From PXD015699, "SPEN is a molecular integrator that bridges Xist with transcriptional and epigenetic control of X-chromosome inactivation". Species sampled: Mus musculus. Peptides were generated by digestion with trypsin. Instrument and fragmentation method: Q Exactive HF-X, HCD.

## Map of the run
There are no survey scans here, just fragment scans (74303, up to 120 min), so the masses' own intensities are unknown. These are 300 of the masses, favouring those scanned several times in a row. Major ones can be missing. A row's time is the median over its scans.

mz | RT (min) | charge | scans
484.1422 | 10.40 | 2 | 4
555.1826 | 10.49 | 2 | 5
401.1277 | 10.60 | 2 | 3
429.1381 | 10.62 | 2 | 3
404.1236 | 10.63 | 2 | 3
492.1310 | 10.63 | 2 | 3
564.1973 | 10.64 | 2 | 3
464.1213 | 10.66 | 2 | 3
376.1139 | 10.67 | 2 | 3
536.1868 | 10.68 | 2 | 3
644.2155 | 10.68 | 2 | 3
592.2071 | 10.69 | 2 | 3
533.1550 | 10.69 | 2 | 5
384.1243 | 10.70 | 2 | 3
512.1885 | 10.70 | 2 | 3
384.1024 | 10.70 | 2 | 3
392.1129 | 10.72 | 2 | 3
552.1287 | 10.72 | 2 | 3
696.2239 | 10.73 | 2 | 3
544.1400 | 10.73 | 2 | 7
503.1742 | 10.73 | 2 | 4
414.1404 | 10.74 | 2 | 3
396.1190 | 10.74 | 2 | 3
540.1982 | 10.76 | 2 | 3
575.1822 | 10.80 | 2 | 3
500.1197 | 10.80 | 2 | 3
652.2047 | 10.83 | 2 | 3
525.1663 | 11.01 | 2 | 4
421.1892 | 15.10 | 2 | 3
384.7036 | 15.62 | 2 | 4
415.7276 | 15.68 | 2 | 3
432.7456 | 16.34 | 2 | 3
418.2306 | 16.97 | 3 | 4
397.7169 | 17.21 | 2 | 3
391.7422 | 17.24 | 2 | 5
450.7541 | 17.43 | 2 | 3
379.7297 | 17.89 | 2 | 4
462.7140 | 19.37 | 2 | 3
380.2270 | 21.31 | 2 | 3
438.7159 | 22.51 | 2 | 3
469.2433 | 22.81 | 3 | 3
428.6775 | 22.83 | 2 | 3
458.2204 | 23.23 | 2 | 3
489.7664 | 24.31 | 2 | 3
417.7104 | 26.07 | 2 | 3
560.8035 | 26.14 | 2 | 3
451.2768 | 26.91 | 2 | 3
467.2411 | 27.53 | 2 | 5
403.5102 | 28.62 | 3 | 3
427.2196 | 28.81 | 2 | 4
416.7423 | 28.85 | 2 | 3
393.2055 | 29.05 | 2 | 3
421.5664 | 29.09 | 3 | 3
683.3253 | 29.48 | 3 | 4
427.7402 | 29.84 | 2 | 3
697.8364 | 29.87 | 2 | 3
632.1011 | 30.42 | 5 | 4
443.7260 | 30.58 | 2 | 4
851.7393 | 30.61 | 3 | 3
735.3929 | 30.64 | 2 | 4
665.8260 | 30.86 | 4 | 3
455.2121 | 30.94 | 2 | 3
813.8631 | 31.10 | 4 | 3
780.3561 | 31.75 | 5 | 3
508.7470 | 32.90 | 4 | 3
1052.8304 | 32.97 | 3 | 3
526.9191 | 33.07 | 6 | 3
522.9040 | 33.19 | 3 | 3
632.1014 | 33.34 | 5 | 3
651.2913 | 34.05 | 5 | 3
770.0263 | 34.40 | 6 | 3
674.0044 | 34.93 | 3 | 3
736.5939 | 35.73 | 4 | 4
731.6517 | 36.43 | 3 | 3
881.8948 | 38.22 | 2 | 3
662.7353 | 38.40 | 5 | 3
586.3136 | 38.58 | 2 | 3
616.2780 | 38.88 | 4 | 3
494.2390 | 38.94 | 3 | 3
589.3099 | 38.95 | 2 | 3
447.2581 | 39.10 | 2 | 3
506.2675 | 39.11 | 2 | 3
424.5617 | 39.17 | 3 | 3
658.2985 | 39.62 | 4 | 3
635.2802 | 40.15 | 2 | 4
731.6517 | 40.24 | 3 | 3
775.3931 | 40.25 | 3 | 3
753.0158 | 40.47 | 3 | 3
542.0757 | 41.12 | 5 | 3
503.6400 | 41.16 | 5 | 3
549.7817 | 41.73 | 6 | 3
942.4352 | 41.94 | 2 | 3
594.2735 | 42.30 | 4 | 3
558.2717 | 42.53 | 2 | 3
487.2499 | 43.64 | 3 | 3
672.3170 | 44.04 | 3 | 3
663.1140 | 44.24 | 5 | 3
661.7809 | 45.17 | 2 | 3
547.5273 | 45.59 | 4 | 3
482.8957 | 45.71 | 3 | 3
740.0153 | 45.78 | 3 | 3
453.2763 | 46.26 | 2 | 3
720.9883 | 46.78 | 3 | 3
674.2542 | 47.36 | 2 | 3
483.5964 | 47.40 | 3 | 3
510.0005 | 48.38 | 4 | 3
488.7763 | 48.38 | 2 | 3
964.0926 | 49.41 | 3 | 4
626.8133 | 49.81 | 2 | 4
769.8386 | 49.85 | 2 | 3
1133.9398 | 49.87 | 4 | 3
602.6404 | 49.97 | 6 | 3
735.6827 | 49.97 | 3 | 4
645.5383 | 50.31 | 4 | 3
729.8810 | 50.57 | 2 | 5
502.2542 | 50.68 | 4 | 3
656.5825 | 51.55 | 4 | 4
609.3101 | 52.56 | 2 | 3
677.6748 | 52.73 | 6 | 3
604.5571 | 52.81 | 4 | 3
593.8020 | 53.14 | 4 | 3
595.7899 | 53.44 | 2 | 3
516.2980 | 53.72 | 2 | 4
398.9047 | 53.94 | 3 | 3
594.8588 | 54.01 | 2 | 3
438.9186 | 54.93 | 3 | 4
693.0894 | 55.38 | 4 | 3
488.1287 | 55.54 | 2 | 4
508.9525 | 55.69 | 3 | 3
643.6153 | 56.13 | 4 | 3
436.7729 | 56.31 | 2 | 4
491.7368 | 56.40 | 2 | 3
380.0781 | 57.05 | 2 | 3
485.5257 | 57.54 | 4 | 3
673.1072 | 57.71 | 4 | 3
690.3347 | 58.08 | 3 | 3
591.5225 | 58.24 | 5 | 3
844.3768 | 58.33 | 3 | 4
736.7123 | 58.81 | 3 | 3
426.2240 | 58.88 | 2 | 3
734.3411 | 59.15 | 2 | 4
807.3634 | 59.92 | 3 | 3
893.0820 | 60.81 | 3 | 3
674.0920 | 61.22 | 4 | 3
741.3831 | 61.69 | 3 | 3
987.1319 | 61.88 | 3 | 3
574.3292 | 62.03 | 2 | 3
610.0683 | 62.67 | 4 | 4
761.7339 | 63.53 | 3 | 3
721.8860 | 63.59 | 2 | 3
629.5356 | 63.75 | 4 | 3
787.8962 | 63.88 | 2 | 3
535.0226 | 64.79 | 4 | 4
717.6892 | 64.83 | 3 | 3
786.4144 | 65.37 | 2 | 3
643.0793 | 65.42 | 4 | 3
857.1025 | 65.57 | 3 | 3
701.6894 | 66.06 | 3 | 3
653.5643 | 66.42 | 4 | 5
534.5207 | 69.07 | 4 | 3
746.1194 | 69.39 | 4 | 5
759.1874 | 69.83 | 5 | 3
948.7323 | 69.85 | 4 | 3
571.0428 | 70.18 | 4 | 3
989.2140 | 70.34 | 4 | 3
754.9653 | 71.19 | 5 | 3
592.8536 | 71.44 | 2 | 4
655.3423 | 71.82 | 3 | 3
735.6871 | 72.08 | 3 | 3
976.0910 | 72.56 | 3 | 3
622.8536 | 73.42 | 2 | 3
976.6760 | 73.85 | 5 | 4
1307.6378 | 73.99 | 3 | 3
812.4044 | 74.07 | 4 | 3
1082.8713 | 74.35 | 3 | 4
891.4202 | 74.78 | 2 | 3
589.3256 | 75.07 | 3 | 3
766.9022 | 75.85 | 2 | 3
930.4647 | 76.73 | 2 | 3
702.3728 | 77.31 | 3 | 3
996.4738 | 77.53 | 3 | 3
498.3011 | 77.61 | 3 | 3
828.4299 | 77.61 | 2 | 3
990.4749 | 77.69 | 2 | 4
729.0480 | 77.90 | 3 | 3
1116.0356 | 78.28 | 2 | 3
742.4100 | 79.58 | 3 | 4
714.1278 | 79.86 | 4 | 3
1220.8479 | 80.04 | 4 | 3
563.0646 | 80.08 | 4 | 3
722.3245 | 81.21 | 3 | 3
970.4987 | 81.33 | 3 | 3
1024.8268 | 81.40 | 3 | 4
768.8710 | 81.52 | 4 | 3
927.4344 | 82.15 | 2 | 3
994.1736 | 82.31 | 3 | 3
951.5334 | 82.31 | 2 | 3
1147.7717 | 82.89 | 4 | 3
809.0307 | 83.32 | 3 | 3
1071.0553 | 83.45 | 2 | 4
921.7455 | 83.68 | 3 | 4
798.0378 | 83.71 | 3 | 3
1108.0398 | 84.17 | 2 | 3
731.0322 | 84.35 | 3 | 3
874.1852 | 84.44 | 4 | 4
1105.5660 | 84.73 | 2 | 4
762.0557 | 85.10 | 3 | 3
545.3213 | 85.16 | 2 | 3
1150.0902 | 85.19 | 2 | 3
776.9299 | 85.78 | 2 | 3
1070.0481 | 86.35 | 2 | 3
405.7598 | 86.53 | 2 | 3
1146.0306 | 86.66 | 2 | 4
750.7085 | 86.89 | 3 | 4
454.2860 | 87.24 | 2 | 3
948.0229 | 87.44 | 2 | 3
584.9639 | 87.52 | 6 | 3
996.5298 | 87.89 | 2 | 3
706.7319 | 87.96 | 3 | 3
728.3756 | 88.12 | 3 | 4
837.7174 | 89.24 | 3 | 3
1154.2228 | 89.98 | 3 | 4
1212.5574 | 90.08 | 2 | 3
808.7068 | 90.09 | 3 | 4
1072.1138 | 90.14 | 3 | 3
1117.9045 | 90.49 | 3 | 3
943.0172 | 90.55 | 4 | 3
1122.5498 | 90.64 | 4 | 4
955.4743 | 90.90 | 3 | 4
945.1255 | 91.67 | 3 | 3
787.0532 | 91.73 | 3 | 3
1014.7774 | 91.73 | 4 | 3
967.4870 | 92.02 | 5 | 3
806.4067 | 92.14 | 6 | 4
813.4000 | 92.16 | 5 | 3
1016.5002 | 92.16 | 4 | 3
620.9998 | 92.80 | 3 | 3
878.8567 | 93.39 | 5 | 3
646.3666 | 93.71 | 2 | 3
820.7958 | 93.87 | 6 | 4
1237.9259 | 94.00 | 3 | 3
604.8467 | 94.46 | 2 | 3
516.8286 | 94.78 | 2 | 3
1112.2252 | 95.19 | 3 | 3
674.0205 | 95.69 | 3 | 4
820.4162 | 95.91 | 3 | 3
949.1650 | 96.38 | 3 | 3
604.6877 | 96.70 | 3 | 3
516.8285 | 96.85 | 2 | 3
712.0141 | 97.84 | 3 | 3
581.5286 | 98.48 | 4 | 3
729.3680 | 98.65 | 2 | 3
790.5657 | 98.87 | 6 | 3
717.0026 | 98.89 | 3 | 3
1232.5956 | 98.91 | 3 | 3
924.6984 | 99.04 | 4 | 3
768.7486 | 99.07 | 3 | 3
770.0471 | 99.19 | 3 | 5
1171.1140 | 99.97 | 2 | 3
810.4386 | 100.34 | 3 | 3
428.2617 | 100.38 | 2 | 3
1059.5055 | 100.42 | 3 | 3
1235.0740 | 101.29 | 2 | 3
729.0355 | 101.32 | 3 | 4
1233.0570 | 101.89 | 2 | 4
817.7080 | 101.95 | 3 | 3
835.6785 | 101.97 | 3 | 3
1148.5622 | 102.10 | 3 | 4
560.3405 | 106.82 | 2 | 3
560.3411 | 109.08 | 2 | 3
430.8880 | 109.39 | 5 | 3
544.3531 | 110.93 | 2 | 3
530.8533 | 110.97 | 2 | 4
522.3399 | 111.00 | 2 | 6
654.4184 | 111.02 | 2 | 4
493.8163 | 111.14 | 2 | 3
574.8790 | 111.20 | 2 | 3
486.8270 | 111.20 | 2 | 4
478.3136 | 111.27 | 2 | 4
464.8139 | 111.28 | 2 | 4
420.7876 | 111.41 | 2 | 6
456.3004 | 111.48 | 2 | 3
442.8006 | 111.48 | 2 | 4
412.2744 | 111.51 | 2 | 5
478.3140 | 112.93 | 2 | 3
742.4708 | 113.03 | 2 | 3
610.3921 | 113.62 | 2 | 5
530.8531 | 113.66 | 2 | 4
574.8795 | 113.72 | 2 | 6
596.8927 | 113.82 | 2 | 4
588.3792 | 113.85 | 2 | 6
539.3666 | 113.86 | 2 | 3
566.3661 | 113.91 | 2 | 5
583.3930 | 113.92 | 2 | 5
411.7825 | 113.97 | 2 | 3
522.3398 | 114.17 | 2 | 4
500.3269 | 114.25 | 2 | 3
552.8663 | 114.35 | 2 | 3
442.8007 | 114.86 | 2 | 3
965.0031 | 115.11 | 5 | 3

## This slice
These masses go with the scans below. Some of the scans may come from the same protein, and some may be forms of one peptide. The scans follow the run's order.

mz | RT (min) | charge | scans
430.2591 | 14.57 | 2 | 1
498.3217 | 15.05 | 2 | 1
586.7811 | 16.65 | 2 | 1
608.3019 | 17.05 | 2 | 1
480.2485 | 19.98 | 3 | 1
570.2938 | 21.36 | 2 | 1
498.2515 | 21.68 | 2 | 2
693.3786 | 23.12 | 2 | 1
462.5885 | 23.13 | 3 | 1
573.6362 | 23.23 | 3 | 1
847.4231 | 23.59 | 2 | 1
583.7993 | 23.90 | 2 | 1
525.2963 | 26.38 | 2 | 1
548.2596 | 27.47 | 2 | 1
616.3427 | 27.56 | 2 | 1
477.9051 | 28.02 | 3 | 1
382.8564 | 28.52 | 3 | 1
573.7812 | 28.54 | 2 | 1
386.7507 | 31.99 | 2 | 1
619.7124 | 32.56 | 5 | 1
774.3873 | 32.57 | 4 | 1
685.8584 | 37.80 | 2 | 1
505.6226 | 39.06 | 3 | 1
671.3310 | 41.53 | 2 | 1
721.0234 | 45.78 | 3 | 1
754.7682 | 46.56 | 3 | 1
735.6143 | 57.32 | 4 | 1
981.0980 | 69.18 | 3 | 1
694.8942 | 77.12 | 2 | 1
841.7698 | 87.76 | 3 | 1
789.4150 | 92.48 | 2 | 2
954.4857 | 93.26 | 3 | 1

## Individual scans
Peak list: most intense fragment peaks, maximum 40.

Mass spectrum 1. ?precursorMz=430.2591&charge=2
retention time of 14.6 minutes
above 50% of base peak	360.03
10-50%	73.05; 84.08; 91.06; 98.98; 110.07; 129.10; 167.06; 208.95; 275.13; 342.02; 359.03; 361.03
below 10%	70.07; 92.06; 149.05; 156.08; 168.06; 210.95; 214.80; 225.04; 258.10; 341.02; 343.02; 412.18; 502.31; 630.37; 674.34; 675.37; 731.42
Plausible peptides:
1. KTGAAAGKR (confidence 90%)
Source protein: Histone H1.3 (H1-3, P43277)
Peak assignments: 502.31 is y5 | 630.37 is y7 | 731.42 is y8 | 84.08 is immonium K-NH3

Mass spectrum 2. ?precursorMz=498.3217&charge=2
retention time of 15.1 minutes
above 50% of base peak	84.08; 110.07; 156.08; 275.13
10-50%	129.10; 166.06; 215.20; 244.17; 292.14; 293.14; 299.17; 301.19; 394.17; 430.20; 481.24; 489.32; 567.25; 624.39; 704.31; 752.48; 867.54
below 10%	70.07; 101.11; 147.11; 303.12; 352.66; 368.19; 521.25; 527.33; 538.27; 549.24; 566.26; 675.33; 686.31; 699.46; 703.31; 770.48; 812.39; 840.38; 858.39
Plausible peptides:
1. KPAGAAKKPK (confidence 99%)
Source protein: Histone H1.3 (H1-3, P43277) (or a close relative)
Peak assignments: 147.11 is y1 | 244.17 is y2 | 699.46 is y7 | 770.48 is y8 | 867.54 is y9 | 624.39 is b7 | 752.48 is b8 | 129.10 is y1-H2O | 101.11 is a1 | 489.32 is prec-H2O²⁺ | 70.07 is immonium P | 84.08 is immonium K-NH3

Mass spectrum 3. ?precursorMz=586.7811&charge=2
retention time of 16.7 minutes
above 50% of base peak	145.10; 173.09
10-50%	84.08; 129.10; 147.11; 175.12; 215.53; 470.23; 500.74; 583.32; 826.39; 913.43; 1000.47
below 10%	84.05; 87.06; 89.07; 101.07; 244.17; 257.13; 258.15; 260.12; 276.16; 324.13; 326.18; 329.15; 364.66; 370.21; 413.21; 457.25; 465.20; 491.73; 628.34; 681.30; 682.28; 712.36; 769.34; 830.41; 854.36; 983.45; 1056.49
Plausible peptides:
1. TASSNEIGHEK (confidence 99%)
Source protein: RIKEN cDNA 2900026A02 gene (2900026A02Rik, A0A1B0GR85)
Peak assignments: 147.11 is y1 | 276.16 is y2 | 413.21 is y3 | 470.23 is y4 | 583.32 is y5 | 712.36 is y6 | 826.39 is y7 | 913.43 is y8 | 1000.47 is y9 | 500.74 is y9²⁺ | 173.09 is b2 | 260.12 is b3 | 129.10 is y1-H2O | 258.15 is y2-H2O | 983.45 is y9-NH3 | 491.73 is y9-H2O²⁺ | 329.15 is b4-H2O | 145.10 is a2 | 324.13 is GHE internal | 84.05 is immonium E-H2O | 84.08 is immonium K-NH3 | 87.06 is immonium N

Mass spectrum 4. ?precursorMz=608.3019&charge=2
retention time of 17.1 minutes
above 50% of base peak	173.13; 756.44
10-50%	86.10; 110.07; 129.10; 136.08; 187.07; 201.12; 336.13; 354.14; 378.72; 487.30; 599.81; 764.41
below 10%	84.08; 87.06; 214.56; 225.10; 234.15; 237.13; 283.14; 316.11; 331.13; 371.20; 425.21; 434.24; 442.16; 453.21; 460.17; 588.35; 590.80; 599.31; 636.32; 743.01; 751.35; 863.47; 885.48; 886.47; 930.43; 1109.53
Plausible peptides:
1. GSGEEPATPSRK (confidence 90%)
Source protein: Ran GTPase-activating protein 1 (Rangap1, P46061)
Peak assignments: 487.30 is y4 | 588.35 is y5 | 756.44 is y7 | 378.72 is y7²⁺ | 885.48 is y8 | 331.13 is b4 | 460.17 is b5 | 129.10 is y1-H2O | 434.24 is y8-H2O²⁺ | 442.16 is b5-H2O | 316.11 is GEE internal | 84.08 is immonium K-NH3

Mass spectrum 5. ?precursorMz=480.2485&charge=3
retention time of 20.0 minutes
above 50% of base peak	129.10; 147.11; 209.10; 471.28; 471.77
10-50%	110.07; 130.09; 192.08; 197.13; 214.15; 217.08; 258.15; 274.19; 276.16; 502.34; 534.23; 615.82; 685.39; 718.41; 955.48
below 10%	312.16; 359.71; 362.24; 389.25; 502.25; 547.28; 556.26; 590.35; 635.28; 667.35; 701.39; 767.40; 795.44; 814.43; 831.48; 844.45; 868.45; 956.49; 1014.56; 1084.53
Plausible peptides:
1. AHSEAVSRVPEEK (confidence 99%)
Source protein: RIKEN cDNA 2900026A02 gene (2900026A02Rik, A0A1B0GR85)
Peak assignments: 147.11 is y1 | 276.16 is y2 | 502.25 is y4 | 844.45 is y7 | 1014.56 is y9 | 615.82 is y11²⁺ | 209.10 is b2 | 129.10 is y1-H2O | 130.09 is y1-NH3 | 258.15 is y2-H2O | 110.07 is immonium H

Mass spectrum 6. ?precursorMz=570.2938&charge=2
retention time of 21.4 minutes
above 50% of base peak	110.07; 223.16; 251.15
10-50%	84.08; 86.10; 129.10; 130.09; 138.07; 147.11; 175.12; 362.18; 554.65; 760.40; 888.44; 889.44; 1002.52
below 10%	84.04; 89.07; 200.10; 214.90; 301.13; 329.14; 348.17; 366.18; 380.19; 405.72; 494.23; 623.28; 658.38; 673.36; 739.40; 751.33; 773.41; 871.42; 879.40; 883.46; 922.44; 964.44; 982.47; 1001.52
Plausible peptides:
1. HLESSPVSQR (confidence 99%)
Source protein: RIKEN cDNA 2900026A02 gene (2900026A02Rik, A0A1B0GR85)
Peak assignments: 175.12 is y1 | 673.36 is y6 | 760.40 is y7 | 889.44 is y8 | 1002.52 is y9 | 251.15 is b2 | 380.19 is b3 | 871.42 is y8-H2O | 362.18 is b3-H2O | 223.16 is a2 | 84.04 is immonium E-H2O | 86.10 is immonium L/I | 110.07 is immonium H

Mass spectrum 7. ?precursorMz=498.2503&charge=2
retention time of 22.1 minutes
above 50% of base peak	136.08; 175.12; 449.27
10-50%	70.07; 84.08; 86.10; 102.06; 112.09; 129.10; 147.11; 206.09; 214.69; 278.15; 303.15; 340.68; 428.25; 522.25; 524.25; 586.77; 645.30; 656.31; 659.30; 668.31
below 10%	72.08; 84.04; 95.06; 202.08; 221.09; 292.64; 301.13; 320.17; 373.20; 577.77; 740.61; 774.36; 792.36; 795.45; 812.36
Plausible peptides: none found

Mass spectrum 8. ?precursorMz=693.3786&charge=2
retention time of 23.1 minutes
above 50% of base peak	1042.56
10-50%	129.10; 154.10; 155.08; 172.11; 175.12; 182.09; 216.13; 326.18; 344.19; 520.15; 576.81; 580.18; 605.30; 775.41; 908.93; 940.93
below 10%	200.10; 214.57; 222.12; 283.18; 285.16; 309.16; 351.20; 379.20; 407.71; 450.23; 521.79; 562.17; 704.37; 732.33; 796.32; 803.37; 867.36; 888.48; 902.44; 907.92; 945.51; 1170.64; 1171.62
Plausible peptides:
1. SKQPGIAVSQQSR (confidence 99%)
Source protein: Breast cancer type 1 susceptibility protein homolog (Brca1, P48754)
Peak assignments: 175.12 is y1 | 605.30 is y5 | 704.37 is y6 | 775.41 is y7 | 888.48 is y8 | 945.51 is y9 | 1042.56 is y10 | 521.79 is y10²⁺ | 1170.64 is y11 | 216.13 is b2 | 344.19 is b3 | 379.20 is y7-H2O²⁺ | 576.81 is y11-H2O²⁺ | 326.18 is b3-H2O | 155.08 is PG internal

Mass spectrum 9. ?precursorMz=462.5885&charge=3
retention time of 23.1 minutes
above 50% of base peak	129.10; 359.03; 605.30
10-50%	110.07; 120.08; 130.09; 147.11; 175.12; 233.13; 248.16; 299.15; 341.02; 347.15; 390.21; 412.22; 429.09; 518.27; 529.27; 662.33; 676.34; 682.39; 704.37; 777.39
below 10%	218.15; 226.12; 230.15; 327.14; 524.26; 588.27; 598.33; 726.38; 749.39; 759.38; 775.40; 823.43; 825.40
The same neutral mass as scan 8, in a different charge state and at about the same time. Recurring here: scan 8's y1, y5, y6 and y7.
Plausible peptides:
1. SKQPGIAVSQQSR (confidence 99%)
Source protein: Breast cancer type 1 susceptibility protein homolog (Brca1, P48754)
Peak assignments: 175.12 is y1 | 390.21 is y3 | 518.27 is y4 | 605.30 is y5 | 704.37 is y6 | 775.40 is y7 | 682.39 is b7 | 588.27 is y5-NH3

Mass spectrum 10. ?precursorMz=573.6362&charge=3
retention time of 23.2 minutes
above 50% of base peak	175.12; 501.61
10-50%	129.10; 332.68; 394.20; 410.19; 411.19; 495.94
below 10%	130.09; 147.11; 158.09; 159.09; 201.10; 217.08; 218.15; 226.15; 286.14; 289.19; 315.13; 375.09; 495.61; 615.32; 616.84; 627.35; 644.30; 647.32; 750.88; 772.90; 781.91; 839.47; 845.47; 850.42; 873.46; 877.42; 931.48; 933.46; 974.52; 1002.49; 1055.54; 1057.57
Plausible peptides:
1. TDNRKPLTEGRFER (confidence 90%)
Source protein: Breast cancer type 1 susceptibility protein homolog (Brca1, P48754)
Peak assignments: 175.12 is y1 | 332.68 is y5²⁺ | 616.84 is y10²⁺ | 501.61 is y12³⁺ | 217.08 is b2 | 615.32 is b5 | 1055.54 is b9 | 772.90 is b13²⁺ | 158.09 is y1-NH3 | 647.32 is y5-NH3 | 877.42 is y7-NH3

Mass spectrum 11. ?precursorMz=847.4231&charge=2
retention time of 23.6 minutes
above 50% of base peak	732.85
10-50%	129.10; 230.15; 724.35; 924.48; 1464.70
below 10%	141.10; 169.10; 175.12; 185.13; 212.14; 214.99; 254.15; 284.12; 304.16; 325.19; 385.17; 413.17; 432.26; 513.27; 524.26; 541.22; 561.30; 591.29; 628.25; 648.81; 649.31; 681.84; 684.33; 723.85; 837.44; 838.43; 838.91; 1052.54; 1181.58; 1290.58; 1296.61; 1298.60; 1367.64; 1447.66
Plausible peptides:
1. TKPADEQSIYEKER (confidence 99%)
Source protein: SWI/SNF-related matrix-associated actin-dependent regulator of chromatin subfamily A containing DEAD/H box 1 (Smarcad1, Q04692)
Peak assignments: 175.12 is y1 | 304.16 is y2 | 432.26 is y3 | 561.30 is y4 | 837.44 is y6 | 924.48 is y7 | 1052.54 is y8 | 1181.58 is y9 | 591.29 is y9²⁺ | 1296.61 is y10 | 648.81 is y10²⁺ | 1367.64 is y11 | 684.33 is y11²⁺ | 1464.70 is y12 | 732.85 is y12²⁺ | 230.15 is b2 | 513.27 is b5 | 1447.66 is y12-NH3 | 723.85 is y12-H2O²⁺ | 212.14 is b2-H2O | 838.91 is prec-NH3²⁺ | 141.10 is PA-CO internal | 169.10 is PA internal | 284.12 is PAD internal | 413.17 is PADE internal | 541.22 is PADEQ internal | 628.25 is PADEQS internal | 649.31 is y10²⁺ iso1

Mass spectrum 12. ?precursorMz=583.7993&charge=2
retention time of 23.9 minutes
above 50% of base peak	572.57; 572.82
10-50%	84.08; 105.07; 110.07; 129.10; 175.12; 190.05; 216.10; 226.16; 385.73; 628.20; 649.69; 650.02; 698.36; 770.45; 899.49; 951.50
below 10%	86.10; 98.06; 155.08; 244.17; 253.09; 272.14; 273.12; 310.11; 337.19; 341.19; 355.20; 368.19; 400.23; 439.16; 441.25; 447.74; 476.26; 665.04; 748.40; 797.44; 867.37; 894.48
Plausible peptides:
1. SQGPVNPSPQR (confidence 99%)
Source protein: Breast cancer type 1 susceptibility protein homolog (Brca1, P48754)
Peak assignments: 175.12 is y1 | 400.23 is y3 | 698.36 is y6 | 894.48 is y8 | 447.74 is y8²⁺ | 951.50 is y9 | 476.26 is y9²⁺ | 216.10 is b2 | 273.12 is b3

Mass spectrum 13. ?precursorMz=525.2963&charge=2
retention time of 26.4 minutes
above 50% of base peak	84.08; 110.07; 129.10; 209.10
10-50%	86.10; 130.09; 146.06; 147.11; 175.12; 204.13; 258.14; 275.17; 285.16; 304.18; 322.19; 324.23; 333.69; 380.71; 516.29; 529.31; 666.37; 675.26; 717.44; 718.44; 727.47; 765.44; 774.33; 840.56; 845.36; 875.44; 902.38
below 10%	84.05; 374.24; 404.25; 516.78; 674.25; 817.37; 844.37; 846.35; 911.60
Plausible peptides:
1. NGLVHGVTPR (confidence 90%)
Source protein: Protein Jumonji (Jarid2, Q62315)
Peak assignments: 175.12 is y1 | 529.31 is y5 | 666.37 is y6 | 333.69 is y6²⁺ | 765.44 is y7 | 285.16 is b3 | 380.71 is b8-H2O²⁺ | 516.29 is prec-H2O²⁺ | 516.78 is prec-NH3²⁺ | 258.14 is GVT internal | 86.10 is immonium L/I | 110.07 is immonium H
Likely also present: HAIPIIKEK, charge 2, m/z 524.83; its peaks: 147.11 is y1 | 209.10 is b2 | 322.19 is b3 | 404.25 is y3 | 727.47 is y6 | 840.56 is y7

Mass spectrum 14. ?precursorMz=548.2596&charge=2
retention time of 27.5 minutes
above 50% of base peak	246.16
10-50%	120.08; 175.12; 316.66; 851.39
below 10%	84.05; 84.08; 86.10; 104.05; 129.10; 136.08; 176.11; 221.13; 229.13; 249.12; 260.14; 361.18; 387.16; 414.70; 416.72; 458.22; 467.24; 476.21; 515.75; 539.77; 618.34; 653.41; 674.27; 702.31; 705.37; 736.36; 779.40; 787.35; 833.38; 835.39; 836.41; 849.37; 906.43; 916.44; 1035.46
Plausible peptides: no confident match

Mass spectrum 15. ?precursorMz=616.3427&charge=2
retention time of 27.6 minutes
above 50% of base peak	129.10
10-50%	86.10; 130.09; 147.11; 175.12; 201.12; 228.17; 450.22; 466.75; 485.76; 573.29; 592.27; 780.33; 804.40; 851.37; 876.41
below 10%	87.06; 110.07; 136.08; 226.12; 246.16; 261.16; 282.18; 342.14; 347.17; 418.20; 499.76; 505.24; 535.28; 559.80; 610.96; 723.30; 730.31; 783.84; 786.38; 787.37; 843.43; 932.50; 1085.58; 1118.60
Plausible peptides:
1. ISVKPQNGFNK (confidence 99%)
Source protein: SWI/SNF-related matrix-associated actin-dependent regulator of chromatin subfamily A containing DEAD/H box 1 (Smarcad1, Q04692)
Peak assignments: 147.11 is y1 | 261.16 is y2 | 804.40 is y7 | 932.50 is y8 | 466.75 is y8²⁺ | 1118.60 is y10 | 559.80 is y10²⁺ | 201.12 is b2 | 1085.58 is b10 | 129.10 is y1-H2O | 130.09 is y1-NH3 | 787.37 is y7-NH3 | 282.18 is b3-H2O | 86.10 is immonium L/I | 87.06 is immonium N

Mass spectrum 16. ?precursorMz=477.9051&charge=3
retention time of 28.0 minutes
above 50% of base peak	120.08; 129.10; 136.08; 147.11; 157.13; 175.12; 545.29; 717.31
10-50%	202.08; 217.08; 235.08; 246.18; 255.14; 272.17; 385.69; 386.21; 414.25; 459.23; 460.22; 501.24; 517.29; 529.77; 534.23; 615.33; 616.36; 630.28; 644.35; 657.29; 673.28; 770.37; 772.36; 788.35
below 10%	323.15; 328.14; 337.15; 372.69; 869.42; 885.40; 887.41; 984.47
Plausible peptides:
1. RGSLMVASEDNPR (confidence 99%)
Source protein: RIKEN cDNA 2900026A02 gene (2900026A02Rik, A0A1B0GR85)
Peak assignments: 175.12 is y1 | 272.17 is y2 | 386.21 is y3 | 501.24 is y4 | 630.28 is y5 | 717.31 is y6 | 788.35 is y7 | 887.41 is y8 | 414.25 is b4 | 545.29 is b5 | 644.35 is b6 | 255.14 is y2-NH3 | 869.42 is y8-H2O | 517.29 is a5 | 616.36 is a6 | 217.08 is SE internal

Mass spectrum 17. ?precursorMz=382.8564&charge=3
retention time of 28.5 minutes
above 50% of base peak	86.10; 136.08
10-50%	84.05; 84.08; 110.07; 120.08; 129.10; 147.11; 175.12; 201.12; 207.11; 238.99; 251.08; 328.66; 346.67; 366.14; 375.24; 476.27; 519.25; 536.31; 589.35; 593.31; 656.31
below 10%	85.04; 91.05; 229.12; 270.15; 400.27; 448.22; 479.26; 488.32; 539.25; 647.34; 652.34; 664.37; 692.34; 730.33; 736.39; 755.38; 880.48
Plausible peptides:
1. YDIVHASGER (confidence 99%)
Source protein: RIKEN cDNA 2900026A02 gene (2900026A02Rik, A0A1B0GR85)
Peak assignments: 175.12 is y1 | 448.22 is y4 | 519.25 is y5 | 656.31 is y6 | 328.66 is y6²⁺ | 755.38 is y7 | 201.12 is DI-CO internal | 229.12 is DI internal | 84.05 is immonium E-H2O | 86.10 is immonium L/I | 110.07 is immonium H | 136.08 is immonium Y

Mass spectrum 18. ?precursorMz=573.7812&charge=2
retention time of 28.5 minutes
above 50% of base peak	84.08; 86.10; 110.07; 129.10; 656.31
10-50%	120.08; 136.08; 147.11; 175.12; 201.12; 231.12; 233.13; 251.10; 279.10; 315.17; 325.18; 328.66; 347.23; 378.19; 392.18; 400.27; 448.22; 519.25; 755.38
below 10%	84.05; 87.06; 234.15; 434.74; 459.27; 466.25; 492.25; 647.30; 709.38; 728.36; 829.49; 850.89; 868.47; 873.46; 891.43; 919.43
The same neutral mass as scan 17, at another charge and at about the same time. The peaks in common include that scan's y1, y4, y5, y6, y6²⁺ and y7.
Plausible peptides:
1. YDIVHASGER (confidence 99%)
Source protein: RIKEN cDNA 2900026A02 gene (2900026A02Rik, A0A1B0GR85)
Peak assignments: 175.12 is y1 | 448.22 is y4 | 519.25 is y5 | 656.31 is y6 | 328.66 is y6²⁺ | 755.38 is y7 | 378.19 is y7²⁺ | 868.47 is y8 | 434.74 is y8²⁺ | 492.25 is y9²⁺ | 279.10 is b2 | 392.18 is b3 | 251.10 is a2 | 84.05 is immonium E-H2O | 86.10 is immonium L/I | 110.07 is immonium H | 136.08 is immonium Y

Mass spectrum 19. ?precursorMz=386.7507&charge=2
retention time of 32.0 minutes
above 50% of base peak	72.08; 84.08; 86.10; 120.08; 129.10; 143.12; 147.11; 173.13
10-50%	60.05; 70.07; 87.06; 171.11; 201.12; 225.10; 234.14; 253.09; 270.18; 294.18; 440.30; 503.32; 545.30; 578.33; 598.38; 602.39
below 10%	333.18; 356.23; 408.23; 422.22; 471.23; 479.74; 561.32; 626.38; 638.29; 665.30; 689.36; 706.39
Plausible peptides:
1. AVVGIVSK (confidence 95%)
Source protein: Breast cancer type 1 susceptibility protein homolog (Brca1, P48754)
Peak assignments: 147.11 is y1 | 234.14 is y2 | 503.32 is y5 | 602.39 is y6 | 171.11 is b2 | 270.18 is b3 | 129.10 is y1-H2O | 143.12 is a2 | 60.05 is immonium S | 72.08 is immonium V | 84.08 is immonium K-NH3 | 86.10 is immonium L/I

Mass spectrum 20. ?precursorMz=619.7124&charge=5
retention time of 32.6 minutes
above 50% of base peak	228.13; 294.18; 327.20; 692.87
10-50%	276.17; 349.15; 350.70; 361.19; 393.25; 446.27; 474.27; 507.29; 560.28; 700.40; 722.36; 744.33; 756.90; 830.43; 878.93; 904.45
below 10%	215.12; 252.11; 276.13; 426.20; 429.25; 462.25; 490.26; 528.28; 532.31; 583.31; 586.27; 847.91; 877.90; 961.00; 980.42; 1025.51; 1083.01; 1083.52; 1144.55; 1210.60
Plausible peptides:
1. NHSNQQPAGHLREPQLIEDTEPAADAKK (confidence 90%)
Source protein: Breast cancer type 1 susceptibility protein homolog (Brca1, P48754)
Peak assignments: 532.31 is y5 | 700.40 is y7 | 350.70 is y7²⁺ | 252.11 is b2 | 847.91 is b15²⁺ | 904.45 is b16²⁺ | 961.00 is b17²⁺ | 1025.51 is b18²⁺ | 1083.01 is b19²⁺ | 722.36 is b19³⁺

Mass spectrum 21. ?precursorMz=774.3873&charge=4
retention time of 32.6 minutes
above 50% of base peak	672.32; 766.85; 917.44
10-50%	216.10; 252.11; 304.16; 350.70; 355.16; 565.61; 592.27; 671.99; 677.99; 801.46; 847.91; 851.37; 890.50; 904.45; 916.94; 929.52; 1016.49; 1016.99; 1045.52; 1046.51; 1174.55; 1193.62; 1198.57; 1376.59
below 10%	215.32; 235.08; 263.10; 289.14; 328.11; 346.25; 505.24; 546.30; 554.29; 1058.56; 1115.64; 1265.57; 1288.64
Same neutral mass as scan 20, in a different charge state and at about the same time. Shared peaks include that scan's b2, b15²⁺, b16²⁺ and y7²⁺.
Plausible peptides:
1. NHSNQQPAGHLREPQLIEDTEPAADAKK (confidence 90%)
Source protein: Breast cancer type 1 susceptibility protein homolog (Brca1, P48754)
Peak assignments: 346.25 is y3 | 350.70 is y7²⁺ | 1045.52 is y10 | 1174.55 is y11 | 1193.62 is y22²⁺ | 252.11 is b2 | 355.16 is b6²⁺ | 847.91 is b15²⁺ | 565.61 is b15³⁺ | 904.45 is b16²⁺ | 235.08 is b2-NH3 | 1016.99 is b18-NH3²⁺ | 554.29 is PAADAK internal

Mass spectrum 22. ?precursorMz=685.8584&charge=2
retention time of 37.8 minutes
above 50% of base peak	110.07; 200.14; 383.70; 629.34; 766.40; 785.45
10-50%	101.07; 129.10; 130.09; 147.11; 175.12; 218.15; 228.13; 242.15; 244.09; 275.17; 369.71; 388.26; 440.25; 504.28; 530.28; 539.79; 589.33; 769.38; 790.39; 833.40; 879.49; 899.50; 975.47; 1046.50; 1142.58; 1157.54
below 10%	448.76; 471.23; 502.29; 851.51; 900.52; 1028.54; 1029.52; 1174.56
Plausible peptides:
1. NINENPVSQNLK selected as M+1 (confidence 99%)
Source protein: Breast cancer type 1 susceptibility protein homolog (Brca1, P48754)
Peak assignments: 147.11 is y1 | 589.33 is y5 | 785.45 is y7 | 899.50 is y8 | 1028.54 is y9 | 1142.58 is y10 | 228.13 is b2 | 471.23 is b4 | 129.10 is y1-H2O | 130.09 is y1-NH3 | 200.14 is a2 | 101.07 is immonium Q

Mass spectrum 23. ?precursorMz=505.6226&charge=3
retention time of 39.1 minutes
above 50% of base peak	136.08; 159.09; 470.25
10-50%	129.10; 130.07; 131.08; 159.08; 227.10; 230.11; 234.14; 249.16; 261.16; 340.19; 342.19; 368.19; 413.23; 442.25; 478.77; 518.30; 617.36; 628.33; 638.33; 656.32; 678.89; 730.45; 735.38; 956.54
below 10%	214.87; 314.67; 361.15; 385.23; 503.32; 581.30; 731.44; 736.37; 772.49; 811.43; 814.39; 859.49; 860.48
Plausible peptides:
1. SAAAAGADKAVVGIVSK (confidence 90%)
Source protein: Breast cancer type 1 susceptibility protein homolog (Brca1, P48754)
Peak assignments: 234.14 is y2 | 503.32 is y5 | 772.49 is y8 | 678.89 is y15²⁺ | 159.08 is b2 | 230.11 is b3 | 814.39 is b10 | 129.10 is y1-H2O | 131.08 is a2
Likely also present: RGQAGWEGGYPEIVKENK, charge 4, m/z 505.26; its peaks: 261.16 is y2 | 342.19 is b3 | 413.23 is b4 | 470.25 is b5 | 617.36 is y5 | 656.32 is b6 | 730.45 is y6 | 956.54 is y8

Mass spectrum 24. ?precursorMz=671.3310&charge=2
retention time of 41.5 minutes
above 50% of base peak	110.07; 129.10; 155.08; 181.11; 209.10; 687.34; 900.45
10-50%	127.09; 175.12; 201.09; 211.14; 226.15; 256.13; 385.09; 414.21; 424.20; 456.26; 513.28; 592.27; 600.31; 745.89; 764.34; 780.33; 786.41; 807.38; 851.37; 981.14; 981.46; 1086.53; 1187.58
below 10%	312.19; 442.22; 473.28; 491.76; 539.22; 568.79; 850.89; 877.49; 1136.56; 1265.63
Plausible peptides:
1. GPTWNVSSGPPSR (confidence 99%)
Source protein: RIKEN cDNA 2900026A02 gene (2900026A02Rik, A0A1B0GR85)
Peak assignments: 175.12 is y1 | 456.26 is y4 | 513.28 is y5 | 600.31 is y6 | 687.34 is y7 | 786.41 is y8 | 900.45 is y9 | 1086.53 is y10 | 1187.58 is y11 | 155.08 is b2 | 256.13 is b3 | 442.22 is y9-NH3²⁺ | 424.20 is b4-H2O | 539.22 is b5-NH3 | 127.09 is a2

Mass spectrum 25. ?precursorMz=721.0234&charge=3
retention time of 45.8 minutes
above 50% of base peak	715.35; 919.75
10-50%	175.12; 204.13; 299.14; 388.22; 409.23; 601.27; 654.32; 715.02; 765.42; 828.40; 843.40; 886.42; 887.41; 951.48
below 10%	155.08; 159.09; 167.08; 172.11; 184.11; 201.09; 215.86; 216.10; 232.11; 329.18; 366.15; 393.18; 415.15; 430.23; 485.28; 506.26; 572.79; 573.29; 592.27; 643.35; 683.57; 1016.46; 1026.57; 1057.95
Plausible peptides:
1. QMSDSAKELGDRVLGGEPSGK (confidence 35%)
Source protein: Breast cancer type 1 susceptibility protein homolog (Brca1, P48754), if the peptide is right
Peak assignments: 204.13 is y2 | 388.22 is y4 | 951.48 is y19²⁺ | 887.41 is b17²⁺ | 232.11 is a2 | 715.02 is prec-H2O³⁺ | 715.35 is prec-NH3³⁺ | 329.18 is AKE internal

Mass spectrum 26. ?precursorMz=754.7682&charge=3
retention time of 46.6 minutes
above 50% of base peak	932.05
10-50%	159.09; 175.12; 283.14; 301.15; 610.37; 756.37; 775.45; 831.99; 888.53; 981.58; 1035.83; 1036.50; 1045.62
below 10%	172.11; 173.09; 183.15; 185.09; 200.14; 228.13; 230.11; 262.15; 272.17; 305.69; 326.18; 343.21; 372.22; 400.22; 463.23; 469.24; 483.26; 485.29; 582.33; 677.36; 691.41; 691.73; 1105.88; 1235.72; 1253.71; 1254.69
Plausible peptides:
1. ATQVSLLSARPEVATKPAVPAR (confidence 90%)
Source protein: RIKEN cDNA 2900026A02 gene (2900026A02Rik, A0A1B0GR85)
Peak assignments: 175.12 is y1 | 343.21 is y3 | 172.11 is y3²⁺ | 610.37 is y6 | 305.69 is y6²⁺ | 1235.72 is y12 | 775.45 is y15²⁺ | 831.99 is y16²⁺ | 888.53 is y17²⁺ | 932.05 is y18²⁺ | 981.58 is y19²⁺ | 1045.62 is y20²⁺ | 173.09 is b2 | 301.15 is b3 | 400.22 is b4 | 326.18 is y3-NH3 | 283.14 is b3-H2O | 469.24 is b5-H2O | 582.33 is b6-H2O | 372.22 is a4 | 200.14 is QV-CO internal | 228.13 is QV internal | 230.11 is TQ internal

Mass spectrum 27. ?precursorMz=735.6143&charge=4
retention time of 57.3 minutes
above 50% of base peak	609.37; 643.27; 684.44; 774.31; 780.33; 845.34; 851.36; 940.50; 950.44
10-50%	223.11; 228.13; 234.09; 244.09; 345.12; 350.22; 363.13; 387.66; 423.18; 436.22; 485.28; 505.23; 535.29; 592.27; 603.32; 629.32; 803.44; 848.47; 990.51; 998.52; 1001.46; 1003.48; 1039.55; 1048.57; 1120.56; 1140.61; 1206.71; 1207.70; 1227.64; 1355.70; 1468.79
Plausible peptides:
1. HTSSTEMAVGNENILQSTVHTVSLNNR (confidence 99%)
Source protein: Breast cancer type 1 susceptibility protein homolog (Brca1, P48754)
Peak assignments: 603.32 is y5 | 803.44 is y7 | 940.50 is y8 | 1039.55 is y9 | 1140.61 is y10 | 1227.64 is y11 | 1355.70 is y12 | 1468.79 is y13 | 848.47 is y15²⁺ | 998.52 is y18²⁺ | 643.27 is b6 | 774.31 is b7 | 387.66 is b7²⁺ | 845.34 is b8 | 423.18 is b8²⁺ | 228.13 is NI internal | 244.09 is NE internal

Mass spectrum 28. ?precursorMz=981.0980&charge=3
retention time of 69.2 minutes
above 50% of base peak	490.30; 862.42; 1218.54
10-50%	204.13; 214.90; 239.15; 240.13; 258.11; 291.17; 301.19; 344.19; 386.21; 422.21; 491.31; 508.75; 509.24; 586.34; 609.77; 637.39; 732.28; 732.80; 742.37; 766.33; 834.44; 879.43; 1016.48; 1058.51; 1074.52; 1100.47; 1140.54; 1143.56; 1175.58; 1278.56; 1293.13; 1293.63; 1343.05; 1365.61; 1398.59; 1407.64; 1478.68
Plausible peptides:
1. KQEGEAVCAD[Dehydrated]FSP[Oxidation]CLFSDHLEQSMSGK (confidence 40%)
Source protein: Breast cancer type 1 susceptibility protein homolog (Brca1, P48754), if the peptide is right
Peak assignments: 204.13 is y2 | 291.17 is y3 | 422.21 is y4 | 509.24 is y5 | 766.33 is y7 | 879.43 is y8 | 1016.48 is y9 | 508.75 is y9²⁺ | 1218.54 is y11 | 609.77 is y11²⁺ | 1365.61 is y12 | 1478.68 is y13 | 1100.47 is y20²⁺ | 1278.56 is y24²⁺ | 1343.05 is y25²⁺ | 386.21 is b3 | 742.37 is b7 | 1398.59 is y26-NH3²⁺ | 239.15 is b2-H2O | 240.13 is b2-NH3 | 258.11 is QE internal

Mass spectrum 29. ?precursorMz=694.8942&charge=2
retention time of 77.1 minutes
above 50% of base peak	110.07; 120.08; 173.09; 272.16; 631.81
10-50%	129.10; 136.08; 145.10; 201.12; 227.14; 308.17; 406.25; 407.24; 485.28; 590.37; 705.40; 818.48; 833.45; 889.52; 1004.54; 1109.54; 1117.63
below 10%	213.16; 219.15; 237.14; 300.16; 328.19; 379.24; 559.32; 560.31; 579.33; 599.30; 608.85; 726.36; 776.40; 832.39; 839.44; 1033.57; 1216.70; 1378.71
Plausible peptides:
1. TAVLDAIDALMKK (confidence 99%)
Source protein: Ran GTPase-activating protein 1 (Rangap1, P46061)
Peak assignments: 406.25 is y3 | 590.37 is y5 | 705.40 is y6 | 818.48 is y7 | 889.52 is y8 | 1004.54 is y9 | 1117.63 is y10 | 559.32 is y10²⁺ | 1216.70 is y11 | 608.85 is y11²⁺ | 173.09 is b2 | 272.16 is b3 | 129.10 is y1-H2O | 145.10 is a2 | 213.16 is VL internal | 300.16 is LDA internal | 328.19 is VLD internal

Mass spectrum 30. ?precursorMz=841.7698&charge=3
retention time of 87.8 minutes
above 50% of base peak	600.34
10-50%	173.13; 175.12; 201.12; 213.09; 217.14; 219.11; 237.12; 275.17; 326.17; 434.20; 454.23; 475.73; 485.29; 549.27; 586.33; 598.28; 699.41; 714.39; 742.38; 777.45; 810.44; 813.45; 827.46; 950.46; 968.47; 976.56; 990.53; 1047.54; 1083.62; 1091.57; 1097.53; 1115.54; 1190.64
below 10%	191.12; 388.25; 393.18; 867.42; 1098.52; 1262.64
Plausible peptides:
1. QGPSVEPTATFFAVTYQVPDIQK (confidence 90%)
Source protein: RIKEN cDNA 2900026A02 gene (2900026A02Rik, A0A1B0GR85)
Peak assignments: 275.17 is y2 | 388.25 is y3 | 600.34 is y5 | 699.41 is y6 | 827.46 is y7 | 990.53 is y8 | 1091.57 is y9 | 1190.64 is y10 | 598.28 is b6 | 867.42 is b9 | 968.47 is b10 | 1115.54 is b11 | 810.44 is y7-NH3 | 950.46 is b10-H2O | 1097.53 is b11-H2O | 1098.52 is b11-NH3 | 173.13 is VT-CO internal | 191.12 is FA-CO internal | 201.12 is VT internal | 213.09 is PD internal | 219.11 is FA internal | 326.17 is VEP internal | 393.18 is TYQ internal | 454.23 is PDIQ internal

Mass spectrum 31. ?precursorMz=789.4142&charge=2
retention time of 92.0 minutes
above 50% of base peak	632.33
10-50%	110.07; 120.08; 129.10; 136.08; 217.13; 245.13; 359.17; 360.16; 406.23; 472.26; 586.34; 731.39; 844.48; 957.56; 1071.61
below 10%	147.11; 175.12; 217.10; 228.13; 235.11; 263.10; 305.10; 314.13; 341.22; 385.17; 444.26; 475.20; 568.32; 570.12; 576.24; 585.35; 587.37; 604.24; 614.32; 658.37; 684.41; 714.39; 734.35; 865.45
Plausible peptides:
1. FDPFNLLVPESATK (confidence 99%)
Source protein: RIKEN cDNA 2900026A02 gene (2900026A02Rik, A0A1B0GR85)
Peak assignments: 147.11 is y1 | 406.23 is y4 | 632.33 is y6 | 731.39 is y7 | 844.48 is y8 | 957.56 is y9 | 1071.61 is y10 | 658.37 is y12²⁺ | 263.10 is b2 | 360.16 is b3 | 734.35 is b6 | 129.10 is y1-H2O | 614.32 is y6-H2O | 604.24 is b5-NH3 | 235.11 is a2 | 217.13 is PF-CO internal | 228.13 is NL internal | 245.13 is PF internal | 314.13 is PES internal | 341.22 is NLL internal | 359.17 is PFN internal | 385.17 is PESA internal | 472.26 is PFNL internal | 684.41 is PFNLLV internal | 120.08 is immonium F

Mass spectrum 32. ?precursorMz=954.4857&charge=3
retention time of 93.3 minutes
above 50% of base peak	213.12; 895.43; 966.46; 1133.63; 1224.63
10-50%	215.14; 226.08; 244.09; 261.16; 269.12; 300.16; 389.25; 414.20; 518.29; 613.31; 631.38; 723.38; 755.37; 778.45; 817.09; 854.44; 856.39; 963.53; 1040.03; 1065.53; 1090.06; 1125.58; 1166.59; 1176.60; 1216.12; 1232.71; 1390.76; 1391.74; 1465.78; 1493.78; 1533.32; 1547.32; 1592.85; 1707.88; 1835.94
Plausible peptides:
1. AVENPTATEIQDVCSAVGLNAFLEKNK (confidence 99%)
Source protein: Signal recognition particle 19 kDa protein (Srp19, Q9D7A6)
Peak assignments: 261.16 is y2 | 389.25 is y3 | 518.29 is y4 | 631.38 is y5 | 778.45 is y6 | 963.53 is y8 | 1133.63 is y10 | 1232.71 is y11 | 1390.76 is y13 | 1493.78 is y14 | 1592.85 is y15 | 1707.88 is y16 | 854.44 is y16²⁺ | 1835.94 is y17 | 1090.06 is y20²⁺ | 1125.58 is y21²⁺ | 1224.63 is y23²⁺ | 300.16 is b3 | 414.20 is b4 | 1216.12 is y23-NH3²⁺ | 895.43 is b9-H2O | 226.08 is EN-H2O internal | 244.09 is EN internal

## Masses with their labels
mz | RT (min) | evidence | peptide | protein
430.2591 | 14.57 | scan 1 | KTGAAAGKR | H1-3
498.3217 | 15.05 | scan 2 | KPAGAAKKPK | H1-3 (or a close relative)
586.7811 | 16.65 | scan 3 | TASSNEIGHEK | RIKEN cDNA 2900026A02 gene (A0A1B0GR85)
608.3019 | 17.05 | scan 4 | GSGEEPATPSRK | Rangap1
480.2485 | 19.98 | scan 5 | AHSEAVSRVPEEK | RIKEN cDNA 2900026A02 gene (A0A1B0GR85)
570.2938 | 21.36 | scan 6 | HLESSPVSQR | RIKEN cDNA 2900026A02 gene (A0A1B0GR85)
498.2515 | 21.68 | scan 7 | unassigned | -
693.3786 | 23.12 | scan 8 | SKQPGIAVSQQSR | Brca1
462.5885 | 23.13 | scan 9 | SKQPGIAVSQQSR | Brca1
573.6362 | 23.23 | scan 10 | TDNRKPLTEGRFER | Brca1
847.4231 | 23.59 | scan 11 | TKPADEQSIYEKER | Smarcad1
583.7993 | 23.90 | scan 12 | SQGPVNPSPQR | Brca1
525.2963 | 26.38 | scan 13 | NGLVHGVTPR | Jarid2
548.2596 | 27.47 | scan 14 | unassigned | -
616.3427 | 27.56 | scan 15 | ISVKPQNGFNK | Smarcad1
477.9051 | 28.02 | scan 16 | RGSLMVASEDNPR | RIKEN cDNA 2900026A02 gene (A0A1B0GR85)
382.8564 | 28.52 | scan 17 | YDIVHASGER | RIKEN cDNA 2900026A02 gene (A0A1B0GR85)
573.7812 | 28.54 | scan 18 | YDIVHASGER | RIKEN cDNA 2900026A02 gene (A0A1B0GR85)
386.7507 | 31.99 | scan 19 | AVVGIVSK | Brca1
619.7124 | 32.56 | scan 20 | NHSNQQPAGHLREPQLIEDTEPAADAKK | Brca1
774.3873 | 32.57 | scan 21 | NHSNQQPAGHLREPQLIEDTEPAADAKK | Brca1
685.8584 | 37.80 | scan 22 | NINENPVSQNLK selected as M+1 | Brca1
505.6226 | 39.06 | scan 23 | SAAAAGADKAVVGIVSK | Brca1
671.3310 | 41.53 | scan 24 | GPTWNVSSGPPSR | RIKEN cDNA 2900026A02 gene (A0A1B0GR85)
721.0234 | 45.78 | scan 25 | QMSDSAKELGDRVLGGEPSGK (only a guess) | Brca1, if the peptide is right
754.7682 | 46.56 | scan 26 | ATQVSLLSARPEVATKPAVPAR | RIKEN cDNA 2900026A02 gene (A0A1B0GR85)
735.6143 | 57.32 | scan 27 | HTSSTEMAVGNENILQSTVHTVSLNNR | Brca1
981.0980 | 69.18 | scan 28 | KQEGEAVCAD[Dehydrated]FSP[Oxidation]CLFSDHLEQSMSGK (only a guess) | Brca1, if the peptide is right
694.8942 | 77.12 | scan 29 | TAVLDAIDALMKK | Rangap1
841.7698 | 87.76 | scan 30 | QGPSVEPTATFFAVTYQVPDIQK | RIKEN cDNA 2900026A02 gene (A0A1B0GR85)
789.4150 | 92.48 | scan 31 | FDPFNLLVPESATK | RIKEN cDNA 2900026A02 gene (A0A1B0GR85)
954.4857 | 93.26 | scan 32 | AVENPTATEIQDVCSAVGLNAFLEKNK | Srp19

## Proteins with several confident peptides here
- Scans 1 and 2: 2 peptides of Histone H1.3 (H1-3, P43277). These scans cover residues 26-34 and 131-140 of its 221 residues. 1 of the peptides could also come from a close relative.
- Scans 3, 5, 6, 16, 17, 18, 24, 26, 30 and 31: 9 peptides of RIKEN cDNA 2900026A02 gene (2900026A02Rik, A0A1B0GR85). These scans cover residues 170-191, 518-528, 715-724, 729-751, 850-862, 883-895, 930-943 and 989-1011 of its 1767 residues.
- Scans 4 and 29: 2 peptides of Ran GTPase-activating protein 1 (Rangap1, P46061). These scans cover residues 404-415 and 490-502 of its 589 residues.
- Scans 8, 9, 10, 12, 19, 20, 21, 22, 23 and 27: 8 peptides of Breast cancer type 1 susceptibility protein homolog (Brca1, P48754). These scans cover residues 305-317, 646-673, 710-720, 975-1015, 1415-1426 and 1561-1577 of its 1812 residues. Scans 25 and 28 may belong here too.
- Scans 11 and 15: 2 peptides of SWI/SNF-related matrix-associated actin-dependent regulator of chromatin subfamily A containing DEAD/H box 1 (Smarcad1, Q04692). These scans cover residues 327-337 and 689-702 of its 1021 residues.